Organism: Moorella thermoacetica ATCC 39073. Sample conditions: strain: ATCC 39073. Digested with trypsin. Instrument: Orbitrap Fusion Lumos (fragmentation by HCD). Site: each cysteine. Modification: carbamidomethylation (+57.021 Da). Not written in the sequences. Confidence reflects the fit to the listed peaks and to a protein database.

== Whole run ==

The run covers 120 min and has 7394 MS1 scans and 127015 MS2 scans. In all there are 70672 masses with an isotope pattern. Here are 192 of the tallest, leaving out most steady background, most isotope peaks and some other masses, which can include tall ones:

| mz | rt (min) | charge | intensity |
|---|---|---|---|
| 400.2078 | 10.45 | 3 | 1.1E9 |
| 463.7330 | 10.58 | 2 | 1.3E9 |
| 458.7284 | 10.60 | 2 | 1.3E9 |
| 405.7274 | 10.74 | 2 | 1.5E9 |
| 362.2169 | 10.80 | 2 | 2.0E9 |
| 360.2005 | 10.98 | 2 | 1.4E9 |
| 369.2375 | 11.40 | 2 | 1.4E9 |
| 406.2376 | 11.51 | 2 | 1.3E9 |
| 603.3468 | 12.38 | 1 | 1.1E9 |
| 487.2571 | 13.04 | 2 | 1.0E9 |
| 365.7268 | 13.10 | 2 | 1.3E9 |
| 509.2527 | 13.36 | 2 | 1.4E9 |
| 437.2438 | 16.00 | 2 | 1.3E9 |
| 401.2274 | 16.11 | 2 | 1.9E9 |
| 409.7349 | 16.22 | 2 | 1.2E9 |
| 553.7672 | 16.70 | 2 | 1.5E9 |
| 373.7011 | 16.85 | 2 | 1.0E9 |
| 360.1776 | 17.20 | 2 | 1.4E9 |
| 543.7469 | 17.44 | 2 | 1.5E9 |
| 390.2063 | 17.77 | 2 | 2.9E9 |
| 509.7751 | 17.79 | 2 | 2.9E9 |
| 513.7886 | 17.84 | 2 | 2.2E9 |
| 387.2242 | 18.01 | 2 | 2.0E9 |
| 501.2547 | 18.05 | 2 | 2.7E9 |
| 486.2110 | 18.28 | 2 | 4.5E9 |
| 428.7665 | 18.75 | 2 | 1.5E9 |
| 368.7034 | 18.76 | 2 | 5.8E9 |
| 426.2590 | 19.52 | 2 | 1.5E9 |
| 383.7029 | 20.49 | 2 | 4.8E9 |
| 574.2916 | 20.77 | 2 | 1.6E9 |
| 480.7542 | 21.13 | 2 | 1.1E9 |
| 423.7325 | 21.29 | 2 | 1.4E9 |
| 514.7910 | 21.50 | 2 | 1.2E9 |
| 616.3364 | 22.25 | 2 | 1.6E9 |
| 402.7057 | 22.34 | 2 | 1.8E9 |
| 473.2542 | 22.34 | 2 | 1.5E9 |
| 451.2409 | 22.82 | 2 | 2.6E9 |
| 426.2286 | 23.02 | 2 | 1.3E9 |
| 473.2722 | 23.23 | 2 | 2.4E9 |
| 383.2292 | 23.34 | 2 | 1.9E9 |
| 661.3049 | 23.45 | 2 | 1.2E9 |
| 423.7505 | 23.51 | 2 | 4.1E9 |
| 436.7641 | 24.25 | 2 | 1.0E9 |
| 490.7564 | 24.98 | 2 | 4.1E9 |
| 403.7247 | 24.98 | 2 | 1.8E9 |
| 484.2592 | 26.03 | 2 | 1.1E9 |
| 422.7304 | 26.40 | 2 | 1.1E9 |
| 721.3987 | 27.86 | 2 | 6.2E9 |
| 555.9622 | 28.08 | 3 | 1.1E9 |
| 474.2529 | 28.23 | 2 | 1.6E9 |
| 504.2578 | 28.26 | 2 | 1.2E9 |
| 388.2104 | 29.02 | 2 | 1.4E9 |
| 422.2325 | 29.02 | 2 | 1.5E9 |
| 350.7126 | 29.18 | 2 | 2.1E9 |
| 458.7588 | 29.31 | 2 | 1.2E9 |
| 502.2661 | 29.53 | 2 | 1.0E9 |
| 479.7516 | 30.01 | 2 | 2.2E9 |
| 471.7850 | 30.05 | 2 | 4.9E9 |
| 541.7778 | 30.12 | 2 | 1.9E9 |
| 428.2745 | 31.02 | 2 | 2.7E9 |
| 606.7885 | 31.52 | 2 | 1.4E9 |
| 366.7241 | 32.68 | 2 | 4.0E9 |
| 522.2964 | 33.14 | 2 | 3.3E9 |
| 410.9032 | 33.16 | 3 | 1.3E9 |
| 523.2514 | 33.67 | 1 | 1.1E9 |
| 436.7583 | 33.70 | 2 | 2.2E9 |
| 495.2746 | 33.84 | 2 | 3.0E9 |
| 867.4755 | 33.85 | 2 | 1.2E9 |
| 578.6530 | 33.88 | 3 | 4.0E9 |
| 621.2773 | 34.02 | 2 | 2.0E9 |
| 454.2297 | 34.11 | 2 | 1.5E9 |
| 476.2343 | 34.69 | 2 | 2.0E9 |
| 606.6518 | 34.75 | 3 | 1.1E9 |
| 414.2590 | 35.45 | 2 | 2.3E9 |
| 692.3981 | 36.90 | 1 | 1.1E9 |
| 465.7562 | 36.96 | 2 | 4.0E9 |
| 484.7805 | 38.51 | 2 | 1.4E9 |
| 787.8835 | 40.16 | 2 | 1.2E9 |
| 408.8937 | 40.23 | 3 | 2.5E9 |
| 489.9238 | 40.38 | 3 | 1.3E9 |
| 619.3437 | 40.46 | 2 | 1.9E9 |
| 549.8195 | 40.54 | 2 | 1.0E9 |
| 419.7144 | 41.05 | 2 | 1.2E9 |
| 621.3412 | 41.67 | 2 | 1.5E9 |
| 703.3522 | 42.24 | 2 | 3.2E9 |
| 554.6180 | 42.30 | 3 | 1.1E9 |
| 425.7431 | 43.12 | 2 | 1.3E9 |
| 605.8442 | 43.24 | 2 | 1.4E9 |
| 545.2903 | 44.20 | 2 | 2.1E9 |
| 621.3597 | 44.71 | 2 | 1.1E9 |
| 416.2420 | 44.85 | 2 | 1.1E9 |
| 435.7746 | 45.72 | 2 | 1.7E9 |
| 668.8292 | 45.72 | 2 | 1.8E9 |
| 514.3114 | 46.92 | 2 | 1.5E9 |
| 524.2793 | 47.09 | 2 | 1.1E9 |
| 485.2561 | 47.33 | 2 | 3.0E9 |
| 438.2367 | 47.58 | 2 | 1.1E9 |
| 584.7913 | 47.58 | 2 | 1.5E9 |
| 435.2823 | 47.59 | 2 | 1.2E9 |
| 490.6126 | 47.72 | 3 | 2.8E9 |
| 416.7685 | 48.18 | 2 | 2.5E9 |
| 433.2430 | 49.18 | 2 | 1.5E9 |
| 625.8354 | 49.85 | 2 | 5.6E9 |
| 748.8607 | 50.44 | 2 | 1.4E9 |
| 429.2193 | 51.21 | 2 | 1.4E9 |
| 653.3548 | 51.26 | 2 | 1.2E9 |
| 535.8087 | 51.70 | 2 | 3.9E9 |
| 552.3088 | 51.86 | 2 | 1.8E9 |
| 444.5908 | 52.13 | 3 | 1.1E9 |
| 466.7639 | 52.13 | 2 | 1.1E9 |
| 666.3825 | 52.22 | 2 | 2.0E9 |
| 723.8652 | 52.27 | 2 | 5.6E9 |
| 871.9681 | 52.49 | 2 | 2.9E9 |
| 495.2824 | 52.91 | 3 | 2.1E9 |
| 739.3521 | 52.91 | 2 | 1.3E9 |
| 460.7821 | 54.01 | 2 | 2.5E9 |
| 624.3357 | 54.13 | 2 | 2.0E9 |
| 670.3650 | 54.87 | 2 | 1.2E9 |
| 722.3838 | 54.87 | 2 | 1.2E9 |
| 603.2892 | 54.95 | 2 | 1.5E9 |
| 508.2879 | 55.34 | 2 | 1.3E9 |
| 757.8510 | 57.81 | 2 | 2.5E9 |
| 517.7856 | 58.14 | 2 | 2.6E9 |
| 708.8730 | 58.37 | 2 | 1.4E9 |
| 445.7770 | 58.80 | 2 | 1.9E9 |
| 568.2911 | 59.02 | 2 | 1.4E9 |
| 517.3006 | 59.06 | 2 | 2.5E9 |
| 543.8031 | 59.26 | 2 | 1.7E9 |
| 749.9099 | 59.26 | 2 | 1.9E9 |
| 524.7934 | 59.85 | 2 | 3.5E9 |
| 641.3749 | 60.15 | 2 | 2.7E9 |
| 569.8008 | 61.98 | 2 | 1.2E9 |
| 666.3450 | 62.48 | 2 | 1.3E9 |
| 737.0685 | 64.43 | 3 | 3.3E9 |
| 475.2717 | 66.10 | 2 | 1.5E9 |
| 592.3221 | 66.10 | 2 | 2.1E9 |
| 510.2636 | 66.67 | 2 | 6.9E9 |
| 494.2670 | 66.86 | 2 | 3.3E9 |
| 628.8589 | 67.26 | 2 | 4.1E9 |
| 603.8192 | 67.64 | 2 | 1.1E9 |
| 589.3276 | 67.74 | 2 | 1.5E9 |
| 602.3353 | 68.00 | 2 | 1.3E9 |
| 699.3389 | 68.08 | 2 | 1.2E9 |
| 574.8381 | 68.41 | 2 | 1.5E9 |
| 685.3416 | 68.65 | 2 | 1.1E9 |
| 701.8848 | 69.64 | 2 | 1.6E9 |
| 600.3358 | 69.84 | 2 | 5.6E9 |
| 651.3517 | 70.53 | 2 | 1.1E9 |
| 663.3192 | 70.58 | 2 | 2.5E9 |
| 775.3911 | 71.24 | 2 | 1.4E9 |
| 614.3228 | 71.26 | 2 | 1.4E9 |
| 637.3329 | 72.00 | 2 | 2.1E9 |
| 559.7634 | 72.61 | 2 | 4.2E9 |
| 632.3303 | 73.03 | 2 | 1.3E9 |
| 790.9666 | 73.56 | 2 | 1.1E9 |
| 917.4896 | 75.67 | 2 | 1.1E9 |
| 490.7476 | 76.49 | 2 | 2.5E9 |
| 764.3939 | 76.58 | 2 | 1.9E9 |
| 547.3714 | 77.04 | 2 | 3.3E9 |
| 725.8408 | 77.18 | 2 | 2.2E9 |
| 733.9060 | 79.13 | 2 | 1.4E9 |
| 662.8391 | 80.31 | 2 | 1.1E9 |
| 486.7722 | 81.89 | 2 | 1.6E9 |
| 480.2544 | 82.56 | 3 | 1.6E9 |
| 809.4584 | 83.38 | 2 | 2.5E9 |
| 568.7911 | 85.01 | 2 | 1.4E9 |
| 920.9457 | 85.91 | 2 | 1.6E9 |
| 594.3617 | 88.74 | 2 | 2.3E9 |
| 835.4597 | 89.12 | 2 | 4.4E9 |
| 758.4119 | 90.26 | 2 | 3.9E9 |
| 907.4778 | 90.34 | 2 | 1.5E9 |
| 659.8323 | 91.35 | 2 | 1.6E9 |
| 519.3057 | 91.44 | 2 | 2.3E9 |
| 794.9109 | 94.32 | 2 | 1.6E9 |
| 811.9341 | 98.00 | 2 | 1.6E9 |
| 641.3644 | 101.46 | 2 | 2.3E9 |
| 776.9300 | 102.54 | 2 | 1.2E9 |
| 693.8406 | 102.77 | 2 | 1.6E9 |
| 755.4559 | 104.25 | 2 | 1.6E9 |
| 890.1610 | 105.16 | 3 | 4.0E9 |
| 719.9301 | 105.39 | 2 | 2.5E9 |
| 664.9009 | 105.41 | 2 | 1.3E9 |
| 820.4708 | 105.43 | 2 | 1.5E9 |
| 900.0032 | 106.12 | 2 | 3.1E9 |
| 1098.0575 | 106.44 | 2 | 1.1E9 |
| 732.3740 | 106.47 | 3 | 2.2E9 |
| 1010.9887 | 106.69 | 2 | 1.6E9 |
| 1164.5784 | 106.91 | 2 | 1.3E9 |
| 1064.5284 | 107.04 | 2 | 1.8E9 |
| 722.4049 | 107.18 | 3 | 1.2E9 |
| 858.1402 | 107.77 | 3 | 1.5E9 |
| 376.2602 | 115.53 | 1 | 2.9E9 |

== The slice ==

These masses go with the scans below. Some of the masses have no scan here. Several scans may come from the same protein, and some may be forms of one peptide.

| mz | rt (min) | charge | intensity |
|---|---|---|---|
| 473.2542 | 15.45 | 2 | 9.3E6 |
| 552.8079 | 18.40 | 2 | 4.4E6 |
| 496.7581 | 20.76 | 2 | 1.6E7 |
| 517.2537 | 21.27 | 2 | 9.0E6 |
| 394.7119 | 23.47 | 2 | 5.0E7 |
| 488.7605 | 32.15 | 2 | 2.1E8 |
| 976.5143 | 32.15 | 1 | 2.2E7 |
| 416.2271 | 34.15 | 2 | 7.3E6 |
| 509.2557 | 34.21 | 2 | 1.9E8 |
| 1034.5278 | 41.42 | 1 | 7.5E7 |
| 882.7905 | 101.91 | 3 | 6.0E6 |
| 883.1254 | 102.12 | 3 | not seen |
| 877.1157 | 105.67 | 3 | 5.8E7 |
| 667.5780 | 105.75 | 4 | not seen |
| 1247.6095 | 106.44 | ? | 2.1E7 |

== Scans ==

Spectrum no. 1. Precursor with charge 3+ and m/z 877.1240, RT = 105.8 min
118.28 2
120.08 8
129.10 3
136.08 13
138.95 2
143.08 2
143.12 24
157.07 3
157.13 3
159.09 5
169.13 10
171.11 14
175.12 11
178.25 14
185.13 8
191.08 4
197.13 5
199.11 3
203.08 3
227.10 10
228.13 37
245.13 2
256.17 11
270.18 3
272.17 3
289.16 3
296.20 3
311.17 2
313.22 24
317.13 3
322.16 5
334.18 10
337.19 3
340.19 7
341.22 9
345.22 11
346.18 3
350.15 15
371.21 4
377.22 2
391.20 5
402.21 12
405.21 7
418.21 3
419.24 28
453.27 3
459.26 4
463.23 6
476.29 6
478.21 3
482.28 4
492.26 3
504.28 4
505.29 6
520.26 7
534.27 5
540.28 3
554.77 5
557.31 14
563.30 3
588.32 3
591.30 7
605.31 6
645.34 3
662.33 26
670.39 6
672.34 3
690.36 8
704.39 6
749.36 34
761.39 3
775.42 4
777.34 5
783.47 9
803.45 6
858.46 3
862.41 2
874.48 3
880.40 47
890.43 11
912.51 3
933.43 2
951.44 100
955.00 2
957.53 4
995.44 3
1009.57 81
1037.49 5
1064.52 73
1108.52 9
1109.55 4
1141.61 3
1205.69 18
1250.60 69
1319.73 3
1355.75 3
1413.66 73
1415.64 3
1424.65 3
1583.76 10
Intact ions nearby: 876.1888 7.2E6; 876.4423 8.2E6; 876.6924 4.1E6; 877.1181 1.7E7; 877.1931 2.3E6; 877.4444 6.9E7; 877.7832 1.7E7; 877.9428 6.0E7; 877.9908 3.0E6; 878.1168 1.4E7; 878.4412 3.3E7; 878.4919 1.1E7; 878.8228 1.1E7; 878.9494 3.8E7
Peptide call: SMDKDSILFAMANPVPEILPDVAR
Reliability: 0.90
Lower-ranked matches: nothing close
Fragment ions: 175.12 is y1 | 345.22 is y3 | 557.31 is y5 | 670.39 is y6 | 783.47 is y7 | 912.51 is y8 | 1009.57 is y9 | 505.29 is y9++ | 1205.69 is y11 | 1319.73 is y12 | 777.34 is b7 | 890.43 is b8 | 1037.49 is b9 | 1108.52 is b10 | 554.77 is b10++ | 1424.65 is b13 | 540.28 is y5-NH3 | 191.08 is a2 | 120.08 is imm F
Probably co-isolated: AVGIYWLAMSGGEPFR, charge 2, m/z 877.45; its peaks: 171.11 is b2 | 228.13 is b3 | 341.22 is b4 | 419.24 is y3 | 504.28 is b5 | 605.31 is y5 | 662.33 is y6 | 690.36 is b6 | 749.36 is y7 | 874.48 is b8 | 880.40 is y8 | 951.44 is y9 | 1064.52 is y10 | 1250.60 is y11 | 1413.66 is y12 | 1583.76 is y14

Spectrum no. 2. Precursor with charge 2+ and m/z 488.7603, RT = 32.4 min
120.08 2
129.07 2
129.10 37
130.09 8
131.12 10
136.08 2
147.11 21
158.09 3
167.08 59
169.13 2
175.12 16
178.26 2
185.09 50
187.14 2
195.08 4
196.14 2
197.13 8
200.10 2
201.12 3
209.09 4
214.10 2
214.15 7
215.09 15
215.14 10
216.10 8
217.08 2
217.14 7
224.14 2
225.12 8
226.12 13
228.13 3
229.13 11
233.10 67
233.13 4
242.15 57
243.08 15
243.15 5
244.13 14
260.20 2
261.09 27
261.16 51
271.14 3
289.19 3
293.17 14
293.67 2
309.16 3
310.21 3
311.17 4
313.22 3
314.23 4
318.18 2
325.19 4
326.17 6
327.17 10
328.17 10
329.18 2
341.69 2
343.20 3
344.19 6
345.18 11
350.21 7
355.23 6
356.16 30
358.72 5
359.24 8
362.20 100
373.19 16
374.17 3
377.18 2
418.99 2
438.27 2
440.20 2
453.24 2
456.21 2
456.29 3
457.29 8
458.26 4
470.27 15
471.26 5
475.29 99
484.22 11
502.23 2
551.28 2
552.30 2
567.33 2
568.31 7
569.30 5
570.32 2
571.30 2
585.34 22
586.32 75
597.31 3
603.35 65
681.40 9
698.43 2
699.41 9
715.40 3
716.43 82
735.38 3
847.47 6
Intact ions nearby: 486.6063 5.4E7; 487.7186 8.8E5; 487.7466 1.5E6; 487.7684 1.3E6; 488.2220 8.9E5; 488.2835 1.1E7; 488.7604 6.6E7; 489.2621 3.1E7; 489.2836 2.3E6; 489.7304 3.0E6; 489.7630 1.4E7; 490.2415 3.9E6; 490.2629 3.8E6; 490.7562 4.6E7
Peptide call: EMLQITNK
Reliability: 0.99
Lower-ranked matches: nothing close
Fragment ions: 147.11 is y1 | 261.16 is y2 | 362.20 is y3 | 475.29 is y4 | 603.35 is y5 | 716.43 is y6 | 358.72 is y6++ | 847.47 is y7 | 261.09 is b2 | 374.17 is b3 | 502.23 is b4 | 129.10 is y1-H2O | 130.09 is y1-NH3 | 243.15 is y2-H2O | 244.13 is y2-NH3 | 344.19 is y3-H2O | 345.18 is y3-NH3 | 458.26 is y4-NH3 | 585.34 is y5-H2O | 586.32 is y5-NH3 | 293.17 is y5-H2O++ | 699.41 is y6-NH3 | 350.21 is y6-NH3++ | 243.08 is b2-H2O | 356.16 is b3-H2O | 484.22 is b4-H2O | 597.31 is b5-H2O | 233.10 is a2 | 187.14 is internal-IT-CO | 197.13 is internal-IT-H2O | 214.15 is internal-LQ-CO | 215.14 is internal-IT | 216.10 is internal-TN | 242.15 is internal-LQ | 311.17 is internal-ITN-H2O | 325.19 is internal-QIT-H2O | 329.18 is internal-ITN | 343.20 is internal-QIT | 355.23 is internal-LQI | 373.19 is internal-MLQ

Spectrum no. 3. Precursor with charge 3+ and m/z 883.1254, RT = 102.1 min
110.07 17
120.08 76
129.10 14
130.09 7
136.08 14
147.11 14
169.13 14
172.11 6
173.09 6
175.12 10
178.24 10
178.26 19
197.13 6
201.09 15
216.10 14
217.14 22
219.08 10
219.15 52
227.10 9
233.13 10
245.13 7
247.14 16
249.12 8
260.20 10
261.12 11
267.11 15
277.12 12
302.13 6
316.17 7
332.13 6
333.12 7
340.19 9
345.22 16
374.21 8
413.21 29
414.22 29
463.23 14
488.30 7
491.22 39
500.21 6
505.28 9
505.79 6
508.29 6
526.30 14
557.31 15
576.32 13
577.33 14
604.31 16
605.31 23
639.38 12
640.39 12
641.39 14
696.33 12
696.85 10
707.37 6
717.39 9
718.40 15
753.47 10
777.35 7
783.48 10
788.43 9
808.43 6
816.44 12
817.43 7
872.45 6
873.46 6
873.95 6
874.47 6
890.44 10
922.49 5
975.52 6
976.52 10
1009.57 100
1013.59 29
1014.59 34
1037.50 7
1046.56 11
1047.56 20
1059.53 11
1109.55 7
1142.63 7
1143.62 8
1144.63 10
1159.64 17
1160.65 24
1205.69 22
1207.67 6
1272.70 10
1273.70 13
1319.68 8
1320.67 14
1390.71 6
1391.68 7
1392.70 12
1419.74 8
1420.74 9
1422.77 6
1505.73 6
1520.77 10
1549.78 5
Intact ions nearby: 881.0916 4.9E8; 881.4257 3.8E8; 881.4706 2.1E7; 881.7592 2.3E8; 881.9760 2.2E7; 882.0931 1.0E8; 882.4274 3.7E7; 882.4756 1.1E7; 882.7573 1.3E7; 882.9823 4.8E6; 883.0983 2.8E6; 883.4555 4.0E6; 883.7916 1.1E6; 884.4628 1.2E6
Peptide call: SMDKDSILFAM[Oxidation]ANPVPEILPDVAR with an M+2 precursor
Reliability: 0.80
Lower-ranked matches: nothing close
Fragment ions: 175.12 is y1 | 345.22 is y3 | 557.31 is y5 | 783.48 is y7 | 1009.57 is y9 | 505.28 is y9++ | 1205.69 is y11 | 219.08 is b2 | 777.35 is b7 | 890.44 is b8 | 1037.50 is b9 | 1520.77 is y14-NH3 | 333.12 is internal-M[Oxidation]AN | 340.19 is internal-PEI | 120.08 is imm F

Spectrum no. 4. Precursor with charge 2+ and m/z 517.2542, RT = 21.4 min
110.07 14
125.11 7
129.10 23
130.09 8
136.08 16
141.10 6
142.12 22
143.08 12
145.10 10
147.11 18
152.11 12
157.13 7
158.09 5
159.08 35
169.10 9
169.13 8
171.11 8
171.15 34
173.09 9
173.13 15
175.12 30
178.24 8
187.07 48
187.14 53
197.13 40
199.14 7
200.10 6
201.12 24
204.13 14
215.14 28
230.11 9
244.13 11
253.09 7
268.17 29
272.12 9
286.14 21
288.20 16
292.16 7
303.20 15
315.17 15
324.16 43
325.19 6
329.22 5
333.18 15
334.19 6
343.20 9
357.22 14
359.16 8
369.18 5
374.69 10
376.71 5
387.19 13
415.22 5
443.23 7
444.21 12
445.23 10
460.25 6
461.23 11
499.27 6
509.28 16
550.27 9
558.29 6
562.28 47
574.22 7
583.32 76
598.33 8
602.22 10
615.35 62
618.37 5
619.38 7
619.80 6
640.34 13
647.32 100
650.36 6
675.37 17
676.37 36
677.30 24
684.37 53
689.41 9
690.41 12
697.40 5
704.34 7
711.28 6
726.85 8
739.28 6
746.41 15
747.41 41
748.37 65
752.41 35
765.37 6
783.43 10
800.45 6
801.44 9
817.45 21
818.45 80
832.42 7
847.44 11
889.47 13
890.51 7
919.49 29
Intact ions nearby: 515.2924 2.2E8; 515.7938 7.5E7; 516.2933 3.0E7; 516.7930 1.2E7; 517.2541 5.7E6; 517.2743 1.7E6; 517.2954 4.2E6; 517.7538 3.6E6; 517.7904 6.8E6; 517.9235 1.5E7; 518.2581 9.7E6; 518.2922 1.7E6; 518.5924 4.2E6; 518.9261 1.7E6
Peptide call: DAVTPEM[Oxidation]VR
Reliability: 0.99
Lower-ranked matches: nothing close
Fragment ions: 175.12 is y1 | 550.27 is y4 | 647.32 is y5 | 324.16 is y5++ | 748.37 is y6 | 374.69 is y6++ | 847.44 is y7 | 187.07 is b2 | 286.14 is b3 | 387.19 is b4 | 158.09 is y1-NH3 | 583.32 is y5-CH4SO | 292.16 is y5-CH4SO++ | 684.37 is y6-CH4SO | 415.22 is y7-H2O++ | 369.18 is b4-H2O | 159.08 is a2

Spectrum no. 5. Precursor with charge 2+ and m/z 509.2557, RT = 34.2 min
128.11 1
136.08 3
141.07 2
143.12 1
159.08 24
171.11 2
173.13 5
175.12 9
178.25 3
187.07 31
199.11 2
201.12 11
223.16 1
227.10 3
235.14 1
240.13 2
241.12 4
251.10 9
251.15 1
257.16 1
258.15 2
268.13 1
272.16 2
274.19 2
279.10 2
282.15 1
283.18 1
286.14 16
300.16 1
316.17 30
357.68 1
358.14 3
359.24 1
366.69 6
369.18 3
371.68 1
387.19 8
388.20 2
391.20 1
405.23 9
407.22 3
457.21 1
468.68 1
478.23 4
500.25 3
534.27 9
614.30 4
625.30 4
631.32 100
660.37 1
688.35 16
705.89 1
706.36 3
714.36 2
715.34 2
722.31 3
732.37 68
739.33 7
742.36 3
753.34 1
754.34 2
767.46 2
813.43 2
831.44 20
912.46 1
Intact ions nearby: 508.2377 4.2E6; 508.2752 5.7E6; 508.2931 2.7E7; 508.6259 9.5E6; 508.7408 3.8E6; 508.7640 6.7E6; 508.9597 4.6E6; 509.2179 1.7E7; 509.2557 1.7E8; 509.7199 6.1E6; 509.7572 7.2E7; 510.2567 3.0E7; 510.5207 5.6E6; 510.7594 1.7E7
Relative to scan 4, this peptide measures about 16.00 Da lighter. The peaks in common include that scan's b2, b3, b4 and y1. Shifted by that mass, divided by the ion's charge: that scan's y4 to 534.27, y5 to 631.32, y5++ to 316.17, y6 to 732.37, y6++ to 366.69.
Peptide call: DAVTPEMVR
Reliability: 0.99
Lower-ranked matches: nothing close
Fragment ions: 175.12 is y1 | 274.19 is y2 | 405.23 is y3 | 534.27 is y4 | 631.32 is y5 | 316.17 is y5++ | 732.37 is y6 | 366.69 is y6++ | 831.44 is y7 | 187.07 is b2 | 286.14 is b3 | 387.19 is b4 | 257.16 is y2-NH3 | 388.20 is y3-NH3 | 614.30 is y5-NH3 | 714.36 is y6-H2O | 715.34 is y6-NH3 | 357.68 is y6-H2O++ | 813.43 is y7-H2O | 407.22 is y7-H2O++ | 268.13 is b3-H2O | 369.18 is b4-H2O | 159.08 is a2 | 258.15 is a3 | 500.25 is precursor-H2O++ | 143.12 is internal-AV-CO | 171.11 is internal-AV | 173.13 is internal-VT-CO | 199.11 is internal-TP | 201.12 is internal-VT | 227.10 is internal-PE | 272.16 is internal-AVT | 358.14 is internal-PEM | 457.21 is internal-PEMV
Probably co-isolated: DYNFSSER, charge 2, m/z 509.22; its peaks: 279.10 is b2 | 391.20 is y3 | 478.23 is y4 | 625.30 is y5 | 739.33 is y6

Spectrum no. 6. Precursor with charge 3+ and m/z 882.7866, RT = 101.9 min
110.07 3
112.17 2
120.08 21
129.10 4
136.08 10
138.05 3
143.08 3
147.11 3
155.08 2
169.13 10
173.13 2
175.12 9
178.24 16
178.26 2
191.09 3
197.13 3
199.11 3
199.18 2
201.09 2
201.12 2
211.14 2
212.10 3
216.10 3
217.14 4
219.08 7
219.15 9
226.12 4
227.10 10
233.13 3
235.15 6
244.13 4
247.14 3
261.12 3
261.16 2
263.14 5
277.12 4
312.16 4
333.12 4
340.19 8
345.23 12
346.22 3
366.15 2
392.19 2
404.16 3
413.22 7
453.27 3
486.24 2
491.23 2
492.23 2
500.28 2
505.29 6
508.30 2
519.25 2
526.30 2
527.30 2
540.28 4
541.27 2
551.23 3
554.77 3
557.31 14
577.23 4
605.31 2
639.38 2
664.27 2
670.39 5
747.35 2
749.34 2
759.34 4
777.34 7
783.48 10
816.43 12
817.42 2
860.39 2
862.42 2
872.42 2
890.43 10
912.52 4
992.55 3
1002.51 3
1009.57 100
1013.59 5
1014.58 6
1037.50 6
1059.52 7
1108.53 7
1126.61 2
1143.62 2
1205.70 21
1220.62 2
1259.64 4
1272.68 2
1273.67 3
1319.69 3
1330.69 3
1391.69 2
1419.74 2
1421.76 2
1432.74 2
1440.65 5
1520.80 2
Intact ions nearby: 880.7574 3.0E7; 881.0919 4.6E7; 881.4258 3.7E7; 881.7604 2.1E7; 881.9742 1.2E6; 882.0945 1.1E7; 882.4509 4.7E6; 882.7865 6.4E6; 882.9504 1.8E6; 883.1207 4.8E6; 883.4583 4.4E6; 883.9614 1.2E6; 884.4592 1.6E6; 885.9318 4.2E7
Peptide call: SMDKDSILFAM[Oxidation]ANPVPEILPDVAR with an M+1 precursor
Reliability: 0.99
Lower-ranked matches: nothing close
Fragment ions: 175.12 is y1 | 345.23 is y3 | 557.31 is y5 | 670.39 is y6 | 783.48 is y7 | 912.52 is y8 | 1009.57 is y9 | 505.29 is y9++ | 1205.70 is y11 | 219.08 is b2 | 577.23 is b5 | 664.27 is b6 | 777.34 is b7 | 890.43 is b8 | 1037.50 is b9 | 519.25 is b9++ | 1108.53 is b10 | 554.77 is b10++ | 1440.65 is b13 | 540.28 is y5-NH3 | 992.55 is y9-NH3 | 1520.80 is y14-NH3 | 759.34 is b7-H2O | 872.42 is b8-H2O | 191.09 is a2 | 169.13 is internal-PV-CO | 173.13 is internal-SI-CO | 197.13 is internal-PV | 199.11 is internal-PE-CO | 201.12 is internal-SI | 211.14 is internal-LP | 212.10 is internal-NP | 227.10 is internal-PE | 244.13 is internal-DK | 312.16 is internal-PDV | 333.12 is internal-M[Oxidation]AN | 340.19 is internal-PEI | 366.15 is internal-FAM[Oxidation] | 404.16 is internal-AM[Oxidation]AN | 453.27 is internal-PEIL | 120.08 is imm F

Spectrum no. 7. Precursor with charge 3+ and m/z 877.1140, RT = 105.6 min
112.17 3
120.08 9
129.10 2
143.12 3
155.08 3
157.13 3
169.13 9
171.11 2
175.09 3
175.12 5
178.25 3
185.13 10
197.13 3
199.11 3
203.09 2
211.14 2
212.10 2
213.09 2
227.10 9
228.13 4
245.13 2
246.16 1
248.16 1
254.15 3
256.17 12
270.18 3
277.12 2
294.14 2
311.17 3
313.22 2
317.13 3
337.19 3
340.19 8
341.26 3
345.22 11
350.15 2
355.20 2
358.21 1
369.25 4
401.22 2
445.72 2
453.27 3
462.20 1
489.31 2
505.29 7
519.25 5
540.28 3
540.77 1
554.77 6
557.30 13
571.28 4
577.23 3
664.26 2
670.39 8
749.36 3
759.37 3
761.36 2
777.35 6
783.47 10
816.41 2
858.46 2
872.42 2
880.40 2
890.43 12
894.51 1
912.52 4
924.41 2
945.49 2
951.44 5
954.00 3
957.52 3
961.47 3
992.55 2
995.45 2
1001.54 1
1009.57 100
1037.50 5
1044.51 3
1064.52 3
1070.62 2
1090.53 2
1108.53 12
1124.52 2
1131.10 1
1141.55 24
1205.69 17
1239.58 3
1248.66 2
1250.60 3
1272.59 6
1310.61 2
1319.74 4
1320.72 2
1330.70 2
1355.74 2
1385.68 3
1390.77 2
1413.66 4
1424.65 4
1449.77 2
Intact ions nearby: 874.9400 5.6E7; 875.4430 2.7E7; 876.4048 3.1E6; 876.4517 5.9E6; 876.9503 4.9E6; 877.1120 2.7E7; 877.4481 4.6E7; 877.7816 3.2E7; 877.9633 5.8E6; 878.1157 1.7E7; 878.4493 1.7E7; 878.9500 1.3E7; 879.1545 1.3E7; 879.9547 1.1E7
The same precursor as scan 1 and at about the same time. Shared peaks include scan 1's y5, y6, y7, y8, y9, y9++, y11 and y12.
Peptide call: SMDKDSILFAMANPVPEILPDVAR
Reliability: 0.99
Lower-ranked matches: nothing close
Fragment ions: 175.12 is y1 | 246.16 is y2 | 345.22 is y3 | 557.30 is y5 | 670.39 is y6 | 783.47 is y7 | 912.52 is y8 | 1009.57 is y9 | 505.29 is y9++ | 1205.69 is y11 | 1319.74 is y12 | 1390.77 is y13 | 462.20 is b4 | 577.23 is b5 | 664.26 is b6 | 777.35 is b7 | 890.43 is b8 | 445.72 is b8++ | 1037.50 is b9 | 519.25 is b9++ | 1108.53 is b10 | 554.77 is b10++ | 1239.58 is b11 | 1310.61 is b12 | 1424.65 is b13 | 761.36 is b14++ | 540.28 is y5-NH3 | 894.51 is y8-H2O | 992.55 is y9-NH3 | 872.42 is b8-H2O | 1090.53 is b10-H2O | 169.13 is internal-PV-CO | 175.09 is internal-AM-CO | 197.13 is internal-PV | 199.11 is internal-PE-CO | 203.09 is internal-AM | 211.14 is internal-LP | 212.10 is internal-NP | 213.09 is internal-PD | 227.10 is internal-PE | 311.17 is internal-NPV | 317.13 is internal-MAN | 340.19 is internal-PEI | 350.15 is internal-FAM | 453.27 is internal-PEIL | 120.08 is imm F
Probably co-isolated: AVGIYWLAMSGGEPFR, charge 2, m/z 877.45; its peaks: 171.11 is b2 | 228.13 is b3 | 749.36 is y7 | 880.40 is y8 | 951.44 is y9 | 1064.52 is y10 | 1250.60 is y11 | 1413.66 is y12

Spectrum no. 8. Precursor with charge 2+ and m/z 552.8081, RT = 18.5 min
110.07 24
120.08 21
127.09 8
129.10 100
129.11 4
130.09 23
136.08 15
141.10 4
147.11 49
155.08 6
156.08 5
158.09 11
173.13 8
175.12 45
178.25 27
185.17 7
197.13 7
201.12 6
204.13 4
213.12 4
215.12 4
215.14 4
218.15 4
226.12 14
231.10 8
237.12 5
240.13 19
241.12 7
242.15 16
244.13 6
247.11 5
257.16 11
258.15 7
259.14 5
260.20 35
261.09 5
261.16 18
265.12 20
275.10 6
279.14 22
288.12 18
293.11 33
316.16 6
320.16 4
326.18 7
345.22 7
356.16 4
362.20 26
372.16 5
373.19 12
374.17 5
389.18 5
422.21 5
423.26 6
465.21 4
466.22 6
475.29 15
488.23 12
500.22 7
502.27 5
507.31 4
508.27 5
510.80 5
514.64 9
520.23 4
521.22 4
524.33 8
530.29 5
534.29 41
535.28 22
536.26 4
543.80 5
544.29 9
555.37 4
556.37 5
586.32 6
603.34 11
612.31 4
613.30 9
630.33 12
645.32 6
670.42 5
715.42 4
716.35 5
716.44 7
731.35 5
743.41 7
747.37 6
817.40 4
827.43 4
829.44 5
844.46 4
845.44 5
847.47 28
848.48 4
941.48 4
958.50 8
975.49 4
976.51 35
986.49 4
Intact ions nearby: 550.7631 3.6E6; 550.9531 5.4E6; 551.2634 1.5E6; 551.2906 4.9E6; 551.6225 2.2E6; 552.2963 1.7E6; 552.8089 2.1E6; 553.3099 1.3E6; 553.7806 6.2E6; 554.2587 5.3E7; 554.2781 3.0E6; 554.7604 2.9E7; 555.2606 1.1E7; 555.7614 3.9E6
Against scan 2, the neutral mass is about 128.10 Da heavier. Recurring here: scan 2's y1, y2, y3, y4, y5 and y7. Shifted by that mass: scan 2's b2 to 389.18 (b3 here), b3 to 502.27 (b4 here), b4 to 630.33 (b5 here).
Peptide call: KEMLQITNK
Reliability: 0.99
Lower-ranked matches: nothing close
Fragment ions: 147.11 is y1 | 261.16 is y2 | 362.20 is y3 | 475.29 is y4 | 603.34 is y5 | 847.47 is y7 | 976.51 is y8 | 258.15 is b2 | 389.18 is b3 | 502.27 is b4 | 630.33 is b5 | 743.41 is b6 | 844.46 is b7 | 958.50 is b8 | 129.10 is y1-H2O | 130.09 is y1-NH3 | 244.13 is y2-NH3 | 586.32 is y5-NH3 | 240.13 is b2-H2O | 241.12 is b2-NH3 | 372.16 is b3-NH3 | 613.30 is b5-NH3 | 827.43 is b7-NH3 | 941.48 is b8-NH3 | 543.80 is precursor-H2O++ | 544.29 is precursor-NH3++ | 356.16 is internal-EML-H2O | 373.19 is internal-MLQ | 374.17 is internal-EML
Probably co-isolated: AAFTADGQPTK, charge 2, m/z 553.78; its peaks: 345.22 is y3 | 530.29 is y5 | 645.32 is y6 | 817.40 is y8

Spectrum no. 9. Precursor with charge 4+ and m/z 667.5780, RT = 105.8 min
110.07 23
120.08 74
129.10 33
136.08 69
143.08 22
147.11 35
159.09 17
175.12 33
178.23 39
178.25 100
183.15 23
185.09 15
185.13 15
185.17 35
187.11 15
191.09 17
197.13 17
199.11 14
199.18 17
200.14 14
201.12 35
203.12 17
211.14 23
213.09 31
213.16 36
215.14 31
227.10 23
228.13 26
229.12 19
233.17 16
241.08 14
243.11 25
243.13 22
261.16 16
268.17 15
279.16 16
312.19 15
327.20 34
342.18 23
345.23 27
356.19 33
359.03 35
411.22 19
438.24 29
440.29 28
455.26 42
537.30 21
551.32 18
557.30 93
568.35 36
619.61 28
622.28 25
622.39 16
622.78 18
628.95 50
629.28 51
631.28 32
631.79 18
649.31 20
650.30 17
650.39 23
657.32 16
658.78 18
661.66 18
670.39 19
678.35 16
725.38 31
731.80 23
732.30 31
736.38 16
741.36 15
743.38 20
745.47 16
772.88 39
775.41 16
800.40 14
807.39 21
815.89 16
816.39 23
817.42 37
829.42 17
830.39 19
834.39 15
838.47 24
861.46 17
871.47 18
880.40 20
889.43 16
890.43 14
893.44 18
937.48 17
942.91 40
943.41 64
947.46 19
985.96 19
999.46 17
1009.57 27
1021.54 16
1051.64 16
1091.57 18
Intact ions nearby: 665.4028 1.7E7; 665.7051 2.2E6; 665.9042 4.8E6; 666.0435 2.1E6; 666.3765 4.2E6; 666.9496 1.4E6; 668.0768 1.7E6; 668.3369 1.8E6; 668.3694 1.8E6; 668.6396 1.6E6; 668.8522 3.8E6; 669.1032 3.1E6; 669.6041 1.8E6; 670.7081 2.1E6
Peptide call: no reliable match

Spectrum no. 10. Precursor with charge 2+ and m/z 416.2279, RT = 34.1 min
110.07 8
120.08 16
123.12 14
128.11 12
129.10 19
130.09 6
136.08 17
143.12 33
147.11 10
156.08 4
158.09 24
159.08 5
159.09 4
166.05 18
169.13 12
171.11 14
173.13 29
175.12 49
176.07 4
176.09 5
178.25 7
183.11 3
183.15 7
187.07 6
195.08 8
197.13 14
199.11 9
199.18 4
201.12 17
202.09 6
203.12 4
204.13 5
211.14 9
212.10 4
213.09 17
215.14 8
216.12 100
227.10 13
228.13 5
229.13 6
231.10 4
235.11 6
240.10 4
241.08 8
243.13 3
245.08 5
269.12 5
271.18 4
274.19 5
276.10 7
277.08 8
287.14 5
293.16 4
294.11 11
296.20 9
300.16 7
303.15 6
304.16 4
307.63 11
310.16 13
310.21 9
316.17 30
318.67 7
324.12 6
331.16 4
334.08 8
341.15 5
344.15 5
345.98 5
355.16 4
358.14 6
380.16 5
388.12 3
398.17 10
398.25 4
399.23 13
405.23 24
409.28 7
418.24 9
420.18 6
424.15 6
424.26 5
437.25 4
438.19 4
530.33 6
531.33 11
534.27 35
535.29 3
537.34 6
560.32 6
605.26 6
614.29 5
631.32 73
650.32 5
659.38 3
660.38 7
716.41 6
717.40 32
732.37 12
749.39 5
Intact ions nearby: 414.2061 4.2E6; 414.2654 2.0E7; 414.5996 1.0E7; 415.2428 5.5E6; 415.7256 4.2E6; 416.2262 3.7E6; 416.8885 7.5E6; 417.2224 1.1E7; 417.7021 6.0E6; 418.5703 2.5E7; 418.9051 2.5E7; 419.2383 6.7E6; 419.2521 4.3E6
Against scan 5, this peptide measures about 186.06 Da lighter. The peaks in common include scan 5's y1, y2, y3, y4, y5, y5++ and y6.
Peptide call: VTPEMVR
Reliability: 0.90
Lower-ranked matches: nothing close
Fragment ions: 175.12 is y1 | 274.19 is y2 | 405.23 is y3 | 534.27 is y4 | 631.32 is y5 | 316.17 is y5++ | 732.37 is y6 | 201.12 is b2 | 158.09 is y1-NH3 | 614.29 is y5-NH3 | 183.11 is b2-H2O | 173.13 is a2

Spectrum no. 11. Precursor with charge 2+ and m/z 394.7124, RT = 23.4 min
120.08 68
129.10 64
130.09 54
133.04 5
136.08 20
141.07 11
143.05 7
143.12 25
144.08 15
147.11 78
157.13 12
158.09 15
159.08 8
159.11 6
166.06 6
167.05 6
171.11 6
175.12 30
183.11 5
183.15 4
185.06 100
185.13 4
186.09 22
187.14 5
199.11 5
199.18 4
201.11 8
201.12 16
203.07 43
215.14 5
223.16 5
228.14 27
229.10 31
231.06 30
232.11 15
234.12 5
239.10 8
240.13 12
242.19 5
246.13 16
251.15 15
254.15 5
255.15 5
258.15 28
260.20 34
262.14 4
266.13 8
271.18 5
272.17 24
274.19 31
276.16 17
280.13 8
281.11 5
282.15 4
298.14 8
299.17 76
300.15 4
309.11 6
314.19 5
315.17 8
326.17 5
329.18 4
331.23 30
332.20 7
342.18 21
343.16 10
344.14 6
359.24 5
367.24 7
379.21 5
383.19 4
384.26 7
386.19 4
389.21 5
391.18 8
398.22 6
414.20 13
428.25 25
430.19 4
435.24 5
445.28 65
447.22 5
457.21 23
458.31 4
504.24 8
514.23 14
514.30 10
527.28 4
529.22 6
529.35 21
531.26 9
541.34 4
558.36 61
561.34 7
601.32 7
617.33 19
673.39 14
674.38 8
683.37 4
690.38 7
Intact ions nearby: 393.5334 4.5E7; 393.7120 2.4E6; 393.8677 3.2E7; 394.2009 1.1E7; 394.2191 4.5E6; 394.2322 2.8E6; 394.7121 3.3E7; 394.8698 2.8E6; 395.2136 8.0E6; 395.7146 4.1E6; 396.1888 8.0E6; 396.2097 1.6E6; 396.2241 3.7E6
Peptide call: DDLNAIK
Reliability: 0.99
Lower-ranked matches: nothing close
Fragment ions: 147.11 is y1 | 260.20 is y2 | 331.23 is y3 | 445.28 is y4 | 558.36 is y5 | 673.39 is y6 | 231.06 is b2 | 344.14 is b3 | 529.22 is b5 | 129.10 is y1-H2O | 130.09 is y1-NH3 | 242.19 is y2-H2O | 428.25 is y4-NH3 | 541.34 is y5-NH3 | 203.07 is a2 | 299.17 is internal-LNA | 343.16 is internal-DLN | 414.20 is internal-DLNA

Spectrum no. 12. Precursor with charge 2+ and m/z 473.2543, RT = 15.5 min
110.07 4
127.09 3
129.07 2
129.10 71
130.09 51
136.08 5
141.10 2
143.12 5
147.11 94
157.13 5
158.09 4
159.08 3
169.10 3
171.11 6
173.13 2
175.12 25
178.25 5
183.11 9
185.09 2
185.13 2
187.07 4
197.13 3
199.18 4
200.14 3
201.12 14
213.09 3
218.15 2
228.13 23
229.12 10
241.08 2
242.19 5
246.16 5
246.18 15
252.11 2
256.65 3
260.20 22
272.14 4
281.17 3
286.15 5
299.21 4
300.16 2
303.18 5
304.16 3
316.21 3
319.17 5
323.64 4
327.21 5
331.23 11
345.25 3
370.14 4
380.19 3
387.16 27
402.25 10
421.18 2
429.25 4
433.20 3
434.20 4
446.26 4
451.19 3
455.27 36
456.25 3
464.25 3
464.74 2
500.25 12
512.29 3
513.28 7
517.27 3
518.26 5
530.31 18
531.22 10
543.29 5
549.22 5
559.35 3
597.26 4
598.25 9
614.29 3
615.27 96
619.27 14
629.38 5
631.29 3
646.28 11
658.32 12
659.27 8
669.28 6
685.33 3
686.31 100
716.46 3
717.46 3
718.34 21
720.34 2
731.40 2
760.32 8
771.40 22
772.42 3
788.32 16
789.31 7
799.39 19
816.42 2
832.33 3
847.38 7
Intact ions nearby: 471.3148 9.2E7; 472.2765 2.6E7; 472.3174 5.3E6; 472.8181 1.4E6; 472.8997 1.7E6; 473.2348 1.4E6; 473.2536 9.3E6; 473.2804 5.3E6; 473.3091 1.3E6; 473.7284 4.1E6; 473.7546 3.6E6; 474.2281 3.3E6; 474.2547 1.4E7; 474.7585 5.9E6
Compared with scan 11, this peptide measures about 157.08 Da heavier. Recurring here: that scan's y1, y2 and y3. Shifted by that mass: scan 11's b5 to 686.31 (b6 here).
Peptide call: RDDLN[Deamidated]AIK
Reliability: 0.99
Lower-ranked matches: nothing close
Fragment ions: 147.11 is y1 | 260.20 is y2 | 331.23 is y3 | 446.26 is y4 | 559.35 is y5 | 272.14 is b2 | 387.16 is b3 | 500.25 is b4 | 615.27 is b5 | 686.31 is b6 | 799.39 is b7 | 129.10 is y1-H2O | 130.09 is y1-NH3 | 242.19 is y2-H2O | 370.14 is b3-NH3 | 598.25 is b5-NH3 | 669.28 is b6-NH3 | 658.32 is a6 | 771.40 is a7 | 464.25 is precursor-H2O++ | 464.74 is precursor-NH3++ | 157.13 is internal-AI-CO | 159.08 is internal-N[Deamidated]A-CO | 185.13 is internal-AI | 187.07 is internal-N[Deamidated]A | 201.12 is internal-DL-CO | 229.12 is internal-DL | 300.16 is internal-LN[Deamidated]A

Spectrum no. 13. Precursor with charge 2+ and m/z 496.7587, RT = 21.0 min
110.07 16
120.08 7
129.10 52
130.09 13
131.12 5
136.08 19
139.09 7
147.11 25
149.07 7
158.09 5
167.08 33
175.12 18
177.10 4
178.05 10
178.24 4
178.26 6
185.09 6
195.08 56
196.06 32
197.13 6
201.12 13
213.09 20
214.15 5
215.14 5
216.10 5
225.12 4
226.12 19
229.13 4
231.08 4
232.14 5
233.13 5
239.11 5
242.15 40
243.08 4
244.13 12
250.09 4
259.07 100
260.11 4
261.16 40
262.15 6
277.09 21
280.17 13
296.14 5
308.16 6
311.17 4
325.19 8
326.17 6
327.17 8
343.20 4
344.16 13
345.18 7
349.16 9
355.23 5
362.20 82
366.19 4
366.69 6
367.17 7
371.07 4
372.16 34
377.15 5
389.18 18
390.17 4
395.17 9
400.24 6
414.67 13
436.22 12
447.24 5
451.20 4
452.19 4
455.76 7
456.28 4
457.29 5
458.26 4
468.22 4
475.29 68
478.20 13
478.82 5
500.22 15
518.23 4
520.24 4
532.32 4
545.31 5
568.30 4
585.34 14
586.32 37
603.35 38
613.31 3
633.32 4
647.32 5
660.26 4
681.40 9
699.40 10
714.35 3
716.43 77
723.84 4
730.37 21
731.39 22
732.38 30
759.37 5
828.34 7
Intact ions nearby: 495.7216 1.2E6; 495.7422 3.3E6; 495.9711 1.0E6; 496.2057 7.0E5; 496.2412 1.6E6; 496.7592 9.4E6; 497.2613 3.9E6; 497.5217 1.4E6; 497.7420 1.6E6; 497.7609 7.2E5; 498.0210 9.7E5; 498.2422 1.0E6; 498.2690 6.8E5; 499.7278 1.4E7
Compared with scan 2, the neutral mass is about 16.00 Da heavier. Recurring here: scan 2's y1, y2, y3, y4, y5 and y6. Moved by the same mass: scan 2's b2 to 277.09, b3 to 390.17, b4 to 518.23.
Peptide call: EM[Oxidation]LQITNK
Reliability: 0.99
Lower-ranked matches: nothing close
Fragment ions: 147.11 is y1 | 261.16 is y2 | 362.20 is y3 | 475.29 is y4 | 603.35 is y5 | 716.43 is y6 | 277.09 is b2 | 390.17 is b3 | 518.23 is b4 | 129.10 is y1-H2O | 130.09 is y1-NH3 | 244.13 is y2-NH3 | 345.18 is y3-NH3 | 458.26 is y4-NH3 | 585.34 is y5-H2O | 586.32 is y5-NH3 | 699.40 is y6-NH3 | 213.09 is b2-CH4SO | 259.07 is b2-H2O | 326.17 is b3-CH4SO | 372.16 is b3-H2O | 500.22 is b4-H2O | 613.31 is b5-H2O | 714.35 is b6-H2O | 197.13 is internal-IT-H2O | 214.15 is internal-LQ-CO | 215.14 is internal-IT | 216.10 is internal-TN | 242.15 is internal-LQ | 325.19 is internal-QIT-H2O | 343.20 is internal-QIT | 355.23 is internal-LQI | 389.18 is internal-M[Oxidation]LQ | 456.28 is internal-LQIT

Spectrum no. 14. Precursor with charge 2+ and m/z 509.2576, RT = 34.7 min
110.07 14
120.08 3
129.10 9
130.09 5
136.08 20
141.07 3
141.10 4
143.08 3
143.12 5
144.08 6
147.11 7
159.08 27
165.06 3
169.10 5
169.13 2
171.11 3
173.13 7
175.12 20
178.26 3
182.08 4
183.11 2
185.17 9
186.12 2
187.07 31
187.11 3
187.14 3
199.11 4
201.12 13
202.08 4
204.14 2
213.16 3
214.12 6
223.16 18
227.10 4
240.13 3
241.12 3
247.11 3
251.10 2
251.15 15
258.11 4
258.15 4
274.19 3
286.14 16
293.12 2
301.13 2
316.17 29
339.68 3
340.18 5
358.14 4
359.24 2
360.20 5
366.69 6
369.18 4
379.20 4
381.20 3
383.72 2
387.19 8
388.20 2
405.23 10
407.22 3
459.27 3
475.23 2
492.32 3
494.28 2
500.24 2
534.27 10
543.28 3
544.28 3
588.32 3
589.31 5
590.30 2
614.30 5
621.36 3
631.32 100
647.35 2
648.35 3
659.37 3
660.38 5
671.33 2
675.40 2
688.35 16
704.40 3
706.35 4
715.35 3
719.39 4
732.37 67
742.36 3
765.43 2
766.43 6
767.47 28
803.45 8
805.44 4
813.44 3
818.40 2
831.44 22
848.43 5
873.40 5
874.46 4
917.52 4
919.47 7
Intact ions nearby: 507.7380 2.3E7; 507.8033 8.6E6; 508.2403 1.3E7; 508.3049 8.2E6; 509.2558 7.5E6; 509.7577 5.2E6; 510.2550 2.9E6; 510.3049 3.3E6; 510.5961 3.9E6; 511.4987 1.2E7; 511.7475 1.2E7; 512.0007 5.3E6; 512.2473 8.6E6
The same precursor as scan 5 and at about the same time. Recurring here: scan 5's y2, y3, y4, y5, y5++, y6, y6++ and y7.
Peptide call: DAVTPEMVR
Reliability: 0.99
Lower-ranked matches: nothing close
Fragment ions: 175.12 is y1 | 274.19 is y2 | 405.23 is y3 | 534.27 is y4 | 631.32 is y5 | 316.17 is y5++ | 732.37 is y6 | 366.69 is y6++ | 831.44 is y7 | 187.07 is b2 | 286.14 is b3 | 387.19 is b4 | 388.20 is y3-NH3 | 614.30 is y5-NH3 | 715.35 is y6-NH3 | 813.44 is y7-H2O | 407.22 is y7-H2O++ | 369.18 is b4-H2O | 159.08 is a2 | 258.15 is a3 | 143.12 is internal-AV-CO | 171.11 is internal-AV | 173.13 is internal-VT-CO | 183.11 is internal-VT-H2O | 199.11 is internal-TP | 201.12 is internal-VT | 227.10 is internal-PE | 358.14 is internal-PEM

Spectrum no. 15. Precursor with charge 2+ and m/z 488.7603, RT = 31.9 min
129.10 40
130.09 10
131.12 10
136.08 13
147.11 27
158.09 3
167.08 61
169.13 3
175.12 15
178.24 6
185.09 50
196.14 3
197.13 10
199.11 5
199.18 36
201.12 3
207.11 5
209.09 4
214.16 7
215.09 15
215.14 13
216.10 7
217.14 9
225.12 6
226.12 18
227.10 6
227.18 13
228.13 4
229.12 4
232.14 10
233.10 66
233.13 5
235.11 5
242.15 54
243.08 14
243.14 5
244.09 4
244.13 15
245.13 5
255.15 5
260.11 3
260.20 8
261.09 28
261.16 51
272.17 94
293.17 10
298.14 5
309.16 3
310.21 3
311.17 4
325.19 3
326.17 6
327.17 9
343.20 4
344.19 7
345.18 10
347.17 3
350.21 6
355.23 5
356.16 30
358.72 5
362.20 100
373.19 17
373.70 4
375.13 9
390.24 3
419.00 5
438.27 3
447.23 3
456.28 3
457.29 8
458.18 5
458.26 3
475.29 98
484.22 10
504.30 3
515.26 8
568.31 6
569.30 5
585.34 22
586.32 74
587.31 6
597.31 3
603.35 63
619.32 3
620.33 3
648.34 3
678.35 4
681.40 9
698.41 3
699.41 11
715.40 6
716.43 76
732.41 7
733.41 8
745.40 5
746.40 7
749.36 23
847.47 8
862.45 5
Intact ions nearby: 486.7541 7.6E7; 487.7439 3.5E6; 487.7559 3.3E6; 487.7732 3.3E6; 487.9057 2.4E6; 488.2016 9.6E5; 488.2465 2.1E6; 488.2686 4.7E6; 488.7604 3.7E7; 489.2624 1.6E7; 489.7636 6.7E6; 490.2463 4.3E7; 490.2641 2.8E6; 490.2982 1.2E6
The same precursor as scan 2 and at about the same time. The peaks in common include scan 2's y1, y2, y3, y4, y5, y6, y6++ and y7.
Peptide call: EMLQITNK
Reliability: 0.99
Lower-ranked matches: nothing close
Fragment ions: 147.11 is y1 | 261.16 is y2 | 362.20 is y3 | 475.29 is y4 | 603.35 is y5 | 716.43 is y6 | 358.72 is y6++ | 847.47 is y7 | 261.09 is b2 | 129.10 is y1-H2O | 130.09 is y1-NH3 | 244.13 is y2-NH3 | 344.19 is y3-H2O | 345.18 is y3-NH3 | 458.26 is y4-NH3 | 585.34 is y5-H2O | 586.32 is y5-NH3 | 293.17 is y5-H2O++ | 699.41 is y6-NH3 | 350.21 is y6-NH3++ | 243.08 is b2-H2O | 356.16 is b3-H2O | 484.22 is b4-H2O | 597.31 is b5-H2O | 233.10 is a2 | 197.13 is internal-IT-H2O | 214.16 is internal-LQ-CO | 215.14 is internal-IT | 216.10 is internal-TN | 242.15 is internal-LQ | 325.19 is internal-QIT-H2O | 343.20 is internal-QIT | 355.23 is internal-LQI | 373.19 is internal-MLQ | 456.28 is internal-LQIT

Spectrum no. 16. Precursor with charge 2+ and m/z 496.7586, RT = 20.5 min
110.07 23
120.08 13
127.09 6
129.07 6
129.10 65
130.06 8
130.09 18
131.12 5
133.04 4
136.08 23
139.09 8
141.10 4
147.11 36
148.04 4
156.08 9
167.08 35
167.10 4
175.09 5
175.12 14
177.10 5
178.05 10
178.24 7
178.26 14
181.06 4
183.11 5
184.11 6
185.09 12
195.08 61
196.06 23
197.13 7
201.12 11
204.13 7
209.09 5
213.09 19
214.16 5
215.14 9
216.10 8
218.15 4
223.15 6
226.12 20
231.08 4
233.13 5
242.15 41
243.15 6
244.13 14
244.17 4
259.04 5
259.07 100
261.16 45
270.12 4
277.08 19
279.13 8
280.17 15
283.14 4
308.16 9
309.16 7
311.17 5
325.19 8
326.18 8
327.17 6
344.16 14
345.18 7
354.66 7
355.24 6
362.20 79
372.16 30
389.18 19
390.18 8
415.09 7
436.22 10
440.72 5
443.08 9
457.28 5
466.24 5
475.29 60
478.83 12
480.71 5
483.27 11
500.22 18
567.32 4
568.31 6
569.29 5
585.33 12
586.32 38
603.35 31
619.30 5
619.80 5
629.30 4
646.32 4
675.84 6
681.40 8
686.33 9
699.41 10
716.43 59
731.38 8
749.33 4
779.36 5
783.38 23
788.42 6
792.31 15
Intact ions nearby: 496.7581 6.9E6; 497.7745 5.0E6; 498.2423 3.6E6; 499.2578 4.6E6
The same precursor as scan 13 and at about the same time. Recurring here: scan 13's b2, y1, y2, y3, y4, y5 and y6.
Peptide call: EM[Oxidation]LQITNK
Reliability: 0.99
Lower-ranked matches: nothing close
Fragment ions: 147.11 is y1 | 261.16 is y2 | 362.20 is y3 | 475.29 is y4 | 603.35 is y5 | 716.43 is y6 | 277.08 is b2 | 129.10 is y1-H2O | 130.09 is y1-NH3 | 244.13 is y2-NH3 | 345.18 is y3-NH3 | 457.28 is y4-H2O | 585.33 is y5-H2O | 586.32 is y5-NH3 | 699.41 is y6-NH3 | 213.09 is b2-CH4SO | 259.07 is b2-H2O | 372.16 is b3-H2O | 500.22 is b4-H2O | 567.32 is b5-CH4SO | 197.13 is internal-IT-H2O | 214.16 is internal-LQ-CO | 215.14 is internal-IT | 216.10 is internal-TN | 242.15 is internal-LQ | 355.24 is internal-LQI | 389.18 is internal-M[Oxidation]LQ
Probably co-isolated: NPPGYYAGR, charge 2, m/z 497.74; its peaks: 175.12 is y1 | 309.16 is b3 | 466.24 is y4 | 686.33 is y6 | 783.38 is y7

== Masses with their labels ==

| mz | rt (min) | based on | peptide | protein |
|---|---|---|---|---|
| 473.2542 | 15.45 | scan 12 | RDDLN[Deamidated]AIK | Malate dehydrogenase (Oxaloacetate decarboxylating) (Q2RLF4) |
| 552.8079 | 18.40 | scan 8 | KEMLQITNK | Malate dehydrogenase (Oxaloacetate decarboxylating) (Q2RLF4) |
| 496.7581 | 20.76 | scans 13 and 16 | EM[Oxidation]LQITNK | Malate dehydrogenase (Oxaloacetate decarboxylating) (Q2RLF4) |
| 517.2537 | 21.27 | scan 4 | DAVTPEM[Oxidation]VR | Malate dehydrogenase (Oxaloacetate decarboxylating) (Q2RLF4) |
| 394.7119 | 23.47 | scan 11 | DDLNAIK | Malate dehydrogenase (Oxaloacetate decarboxylating) (Q2RLF4) |
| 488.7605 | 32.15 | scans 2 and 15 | EMLQITNK | Malate dehydrogenase (Oxaloacetate decarboxylating) (Q2RLF4) |
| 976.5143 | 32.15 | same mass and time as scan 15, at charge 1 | EMLQITNK | Malate dehydrogenase (Oxaloacetate decarboxylating) (Q2RLF4) |
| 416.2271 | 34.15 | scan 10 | VTPEMVR | Malate dehydrogenase (Oxaloacetate decarboxylating) (Q2RLF4) |
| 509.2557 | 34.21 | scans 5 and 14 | DAVTPEMVR | Malate dehydrogenase (Oxaloacetate decarboxylating) (Q2RLF4) |
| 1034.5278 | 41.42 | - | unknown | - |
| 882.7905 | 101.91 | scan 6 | SMDKDSILFAM[Oxidation]ANPVPEILPDVAR with an M+1 precursor | Malate dehydrogenase (Oxaloacetate decarboxylating) (Q2RLF4) |
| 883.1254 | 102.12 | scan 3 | SMDKDSILFAM[Oxidation]ANPVPEILPDVAR with an M+2 precursor (uncertain) | Malate dehydrogenase (Oxaloacetate decarboxylating) (Q2RLF4), if the peptide is right |
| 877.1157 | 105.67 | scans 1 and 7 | SMDKDSILFAMANPVPEILPDVAR | Malate dehydrogenase (Oxaloacetate decarboxylating) (Q2RLF4) |
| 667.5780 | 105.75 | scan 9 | unknown | - |
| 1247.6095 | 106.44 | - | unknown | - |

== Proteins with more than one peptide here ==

- Scans 1, 2, 4, 5, 6, 7, 8, 10, 11, 12, 13, 14, 15 and 16: 7 peptides of Malate dehydrogenase (Oxaloacetate decarboxylating) (Moth_0401, Q2RLF4). These scans cover residues 224-240 and 264-296 of its 407 residues. Scan 3 may belong here too.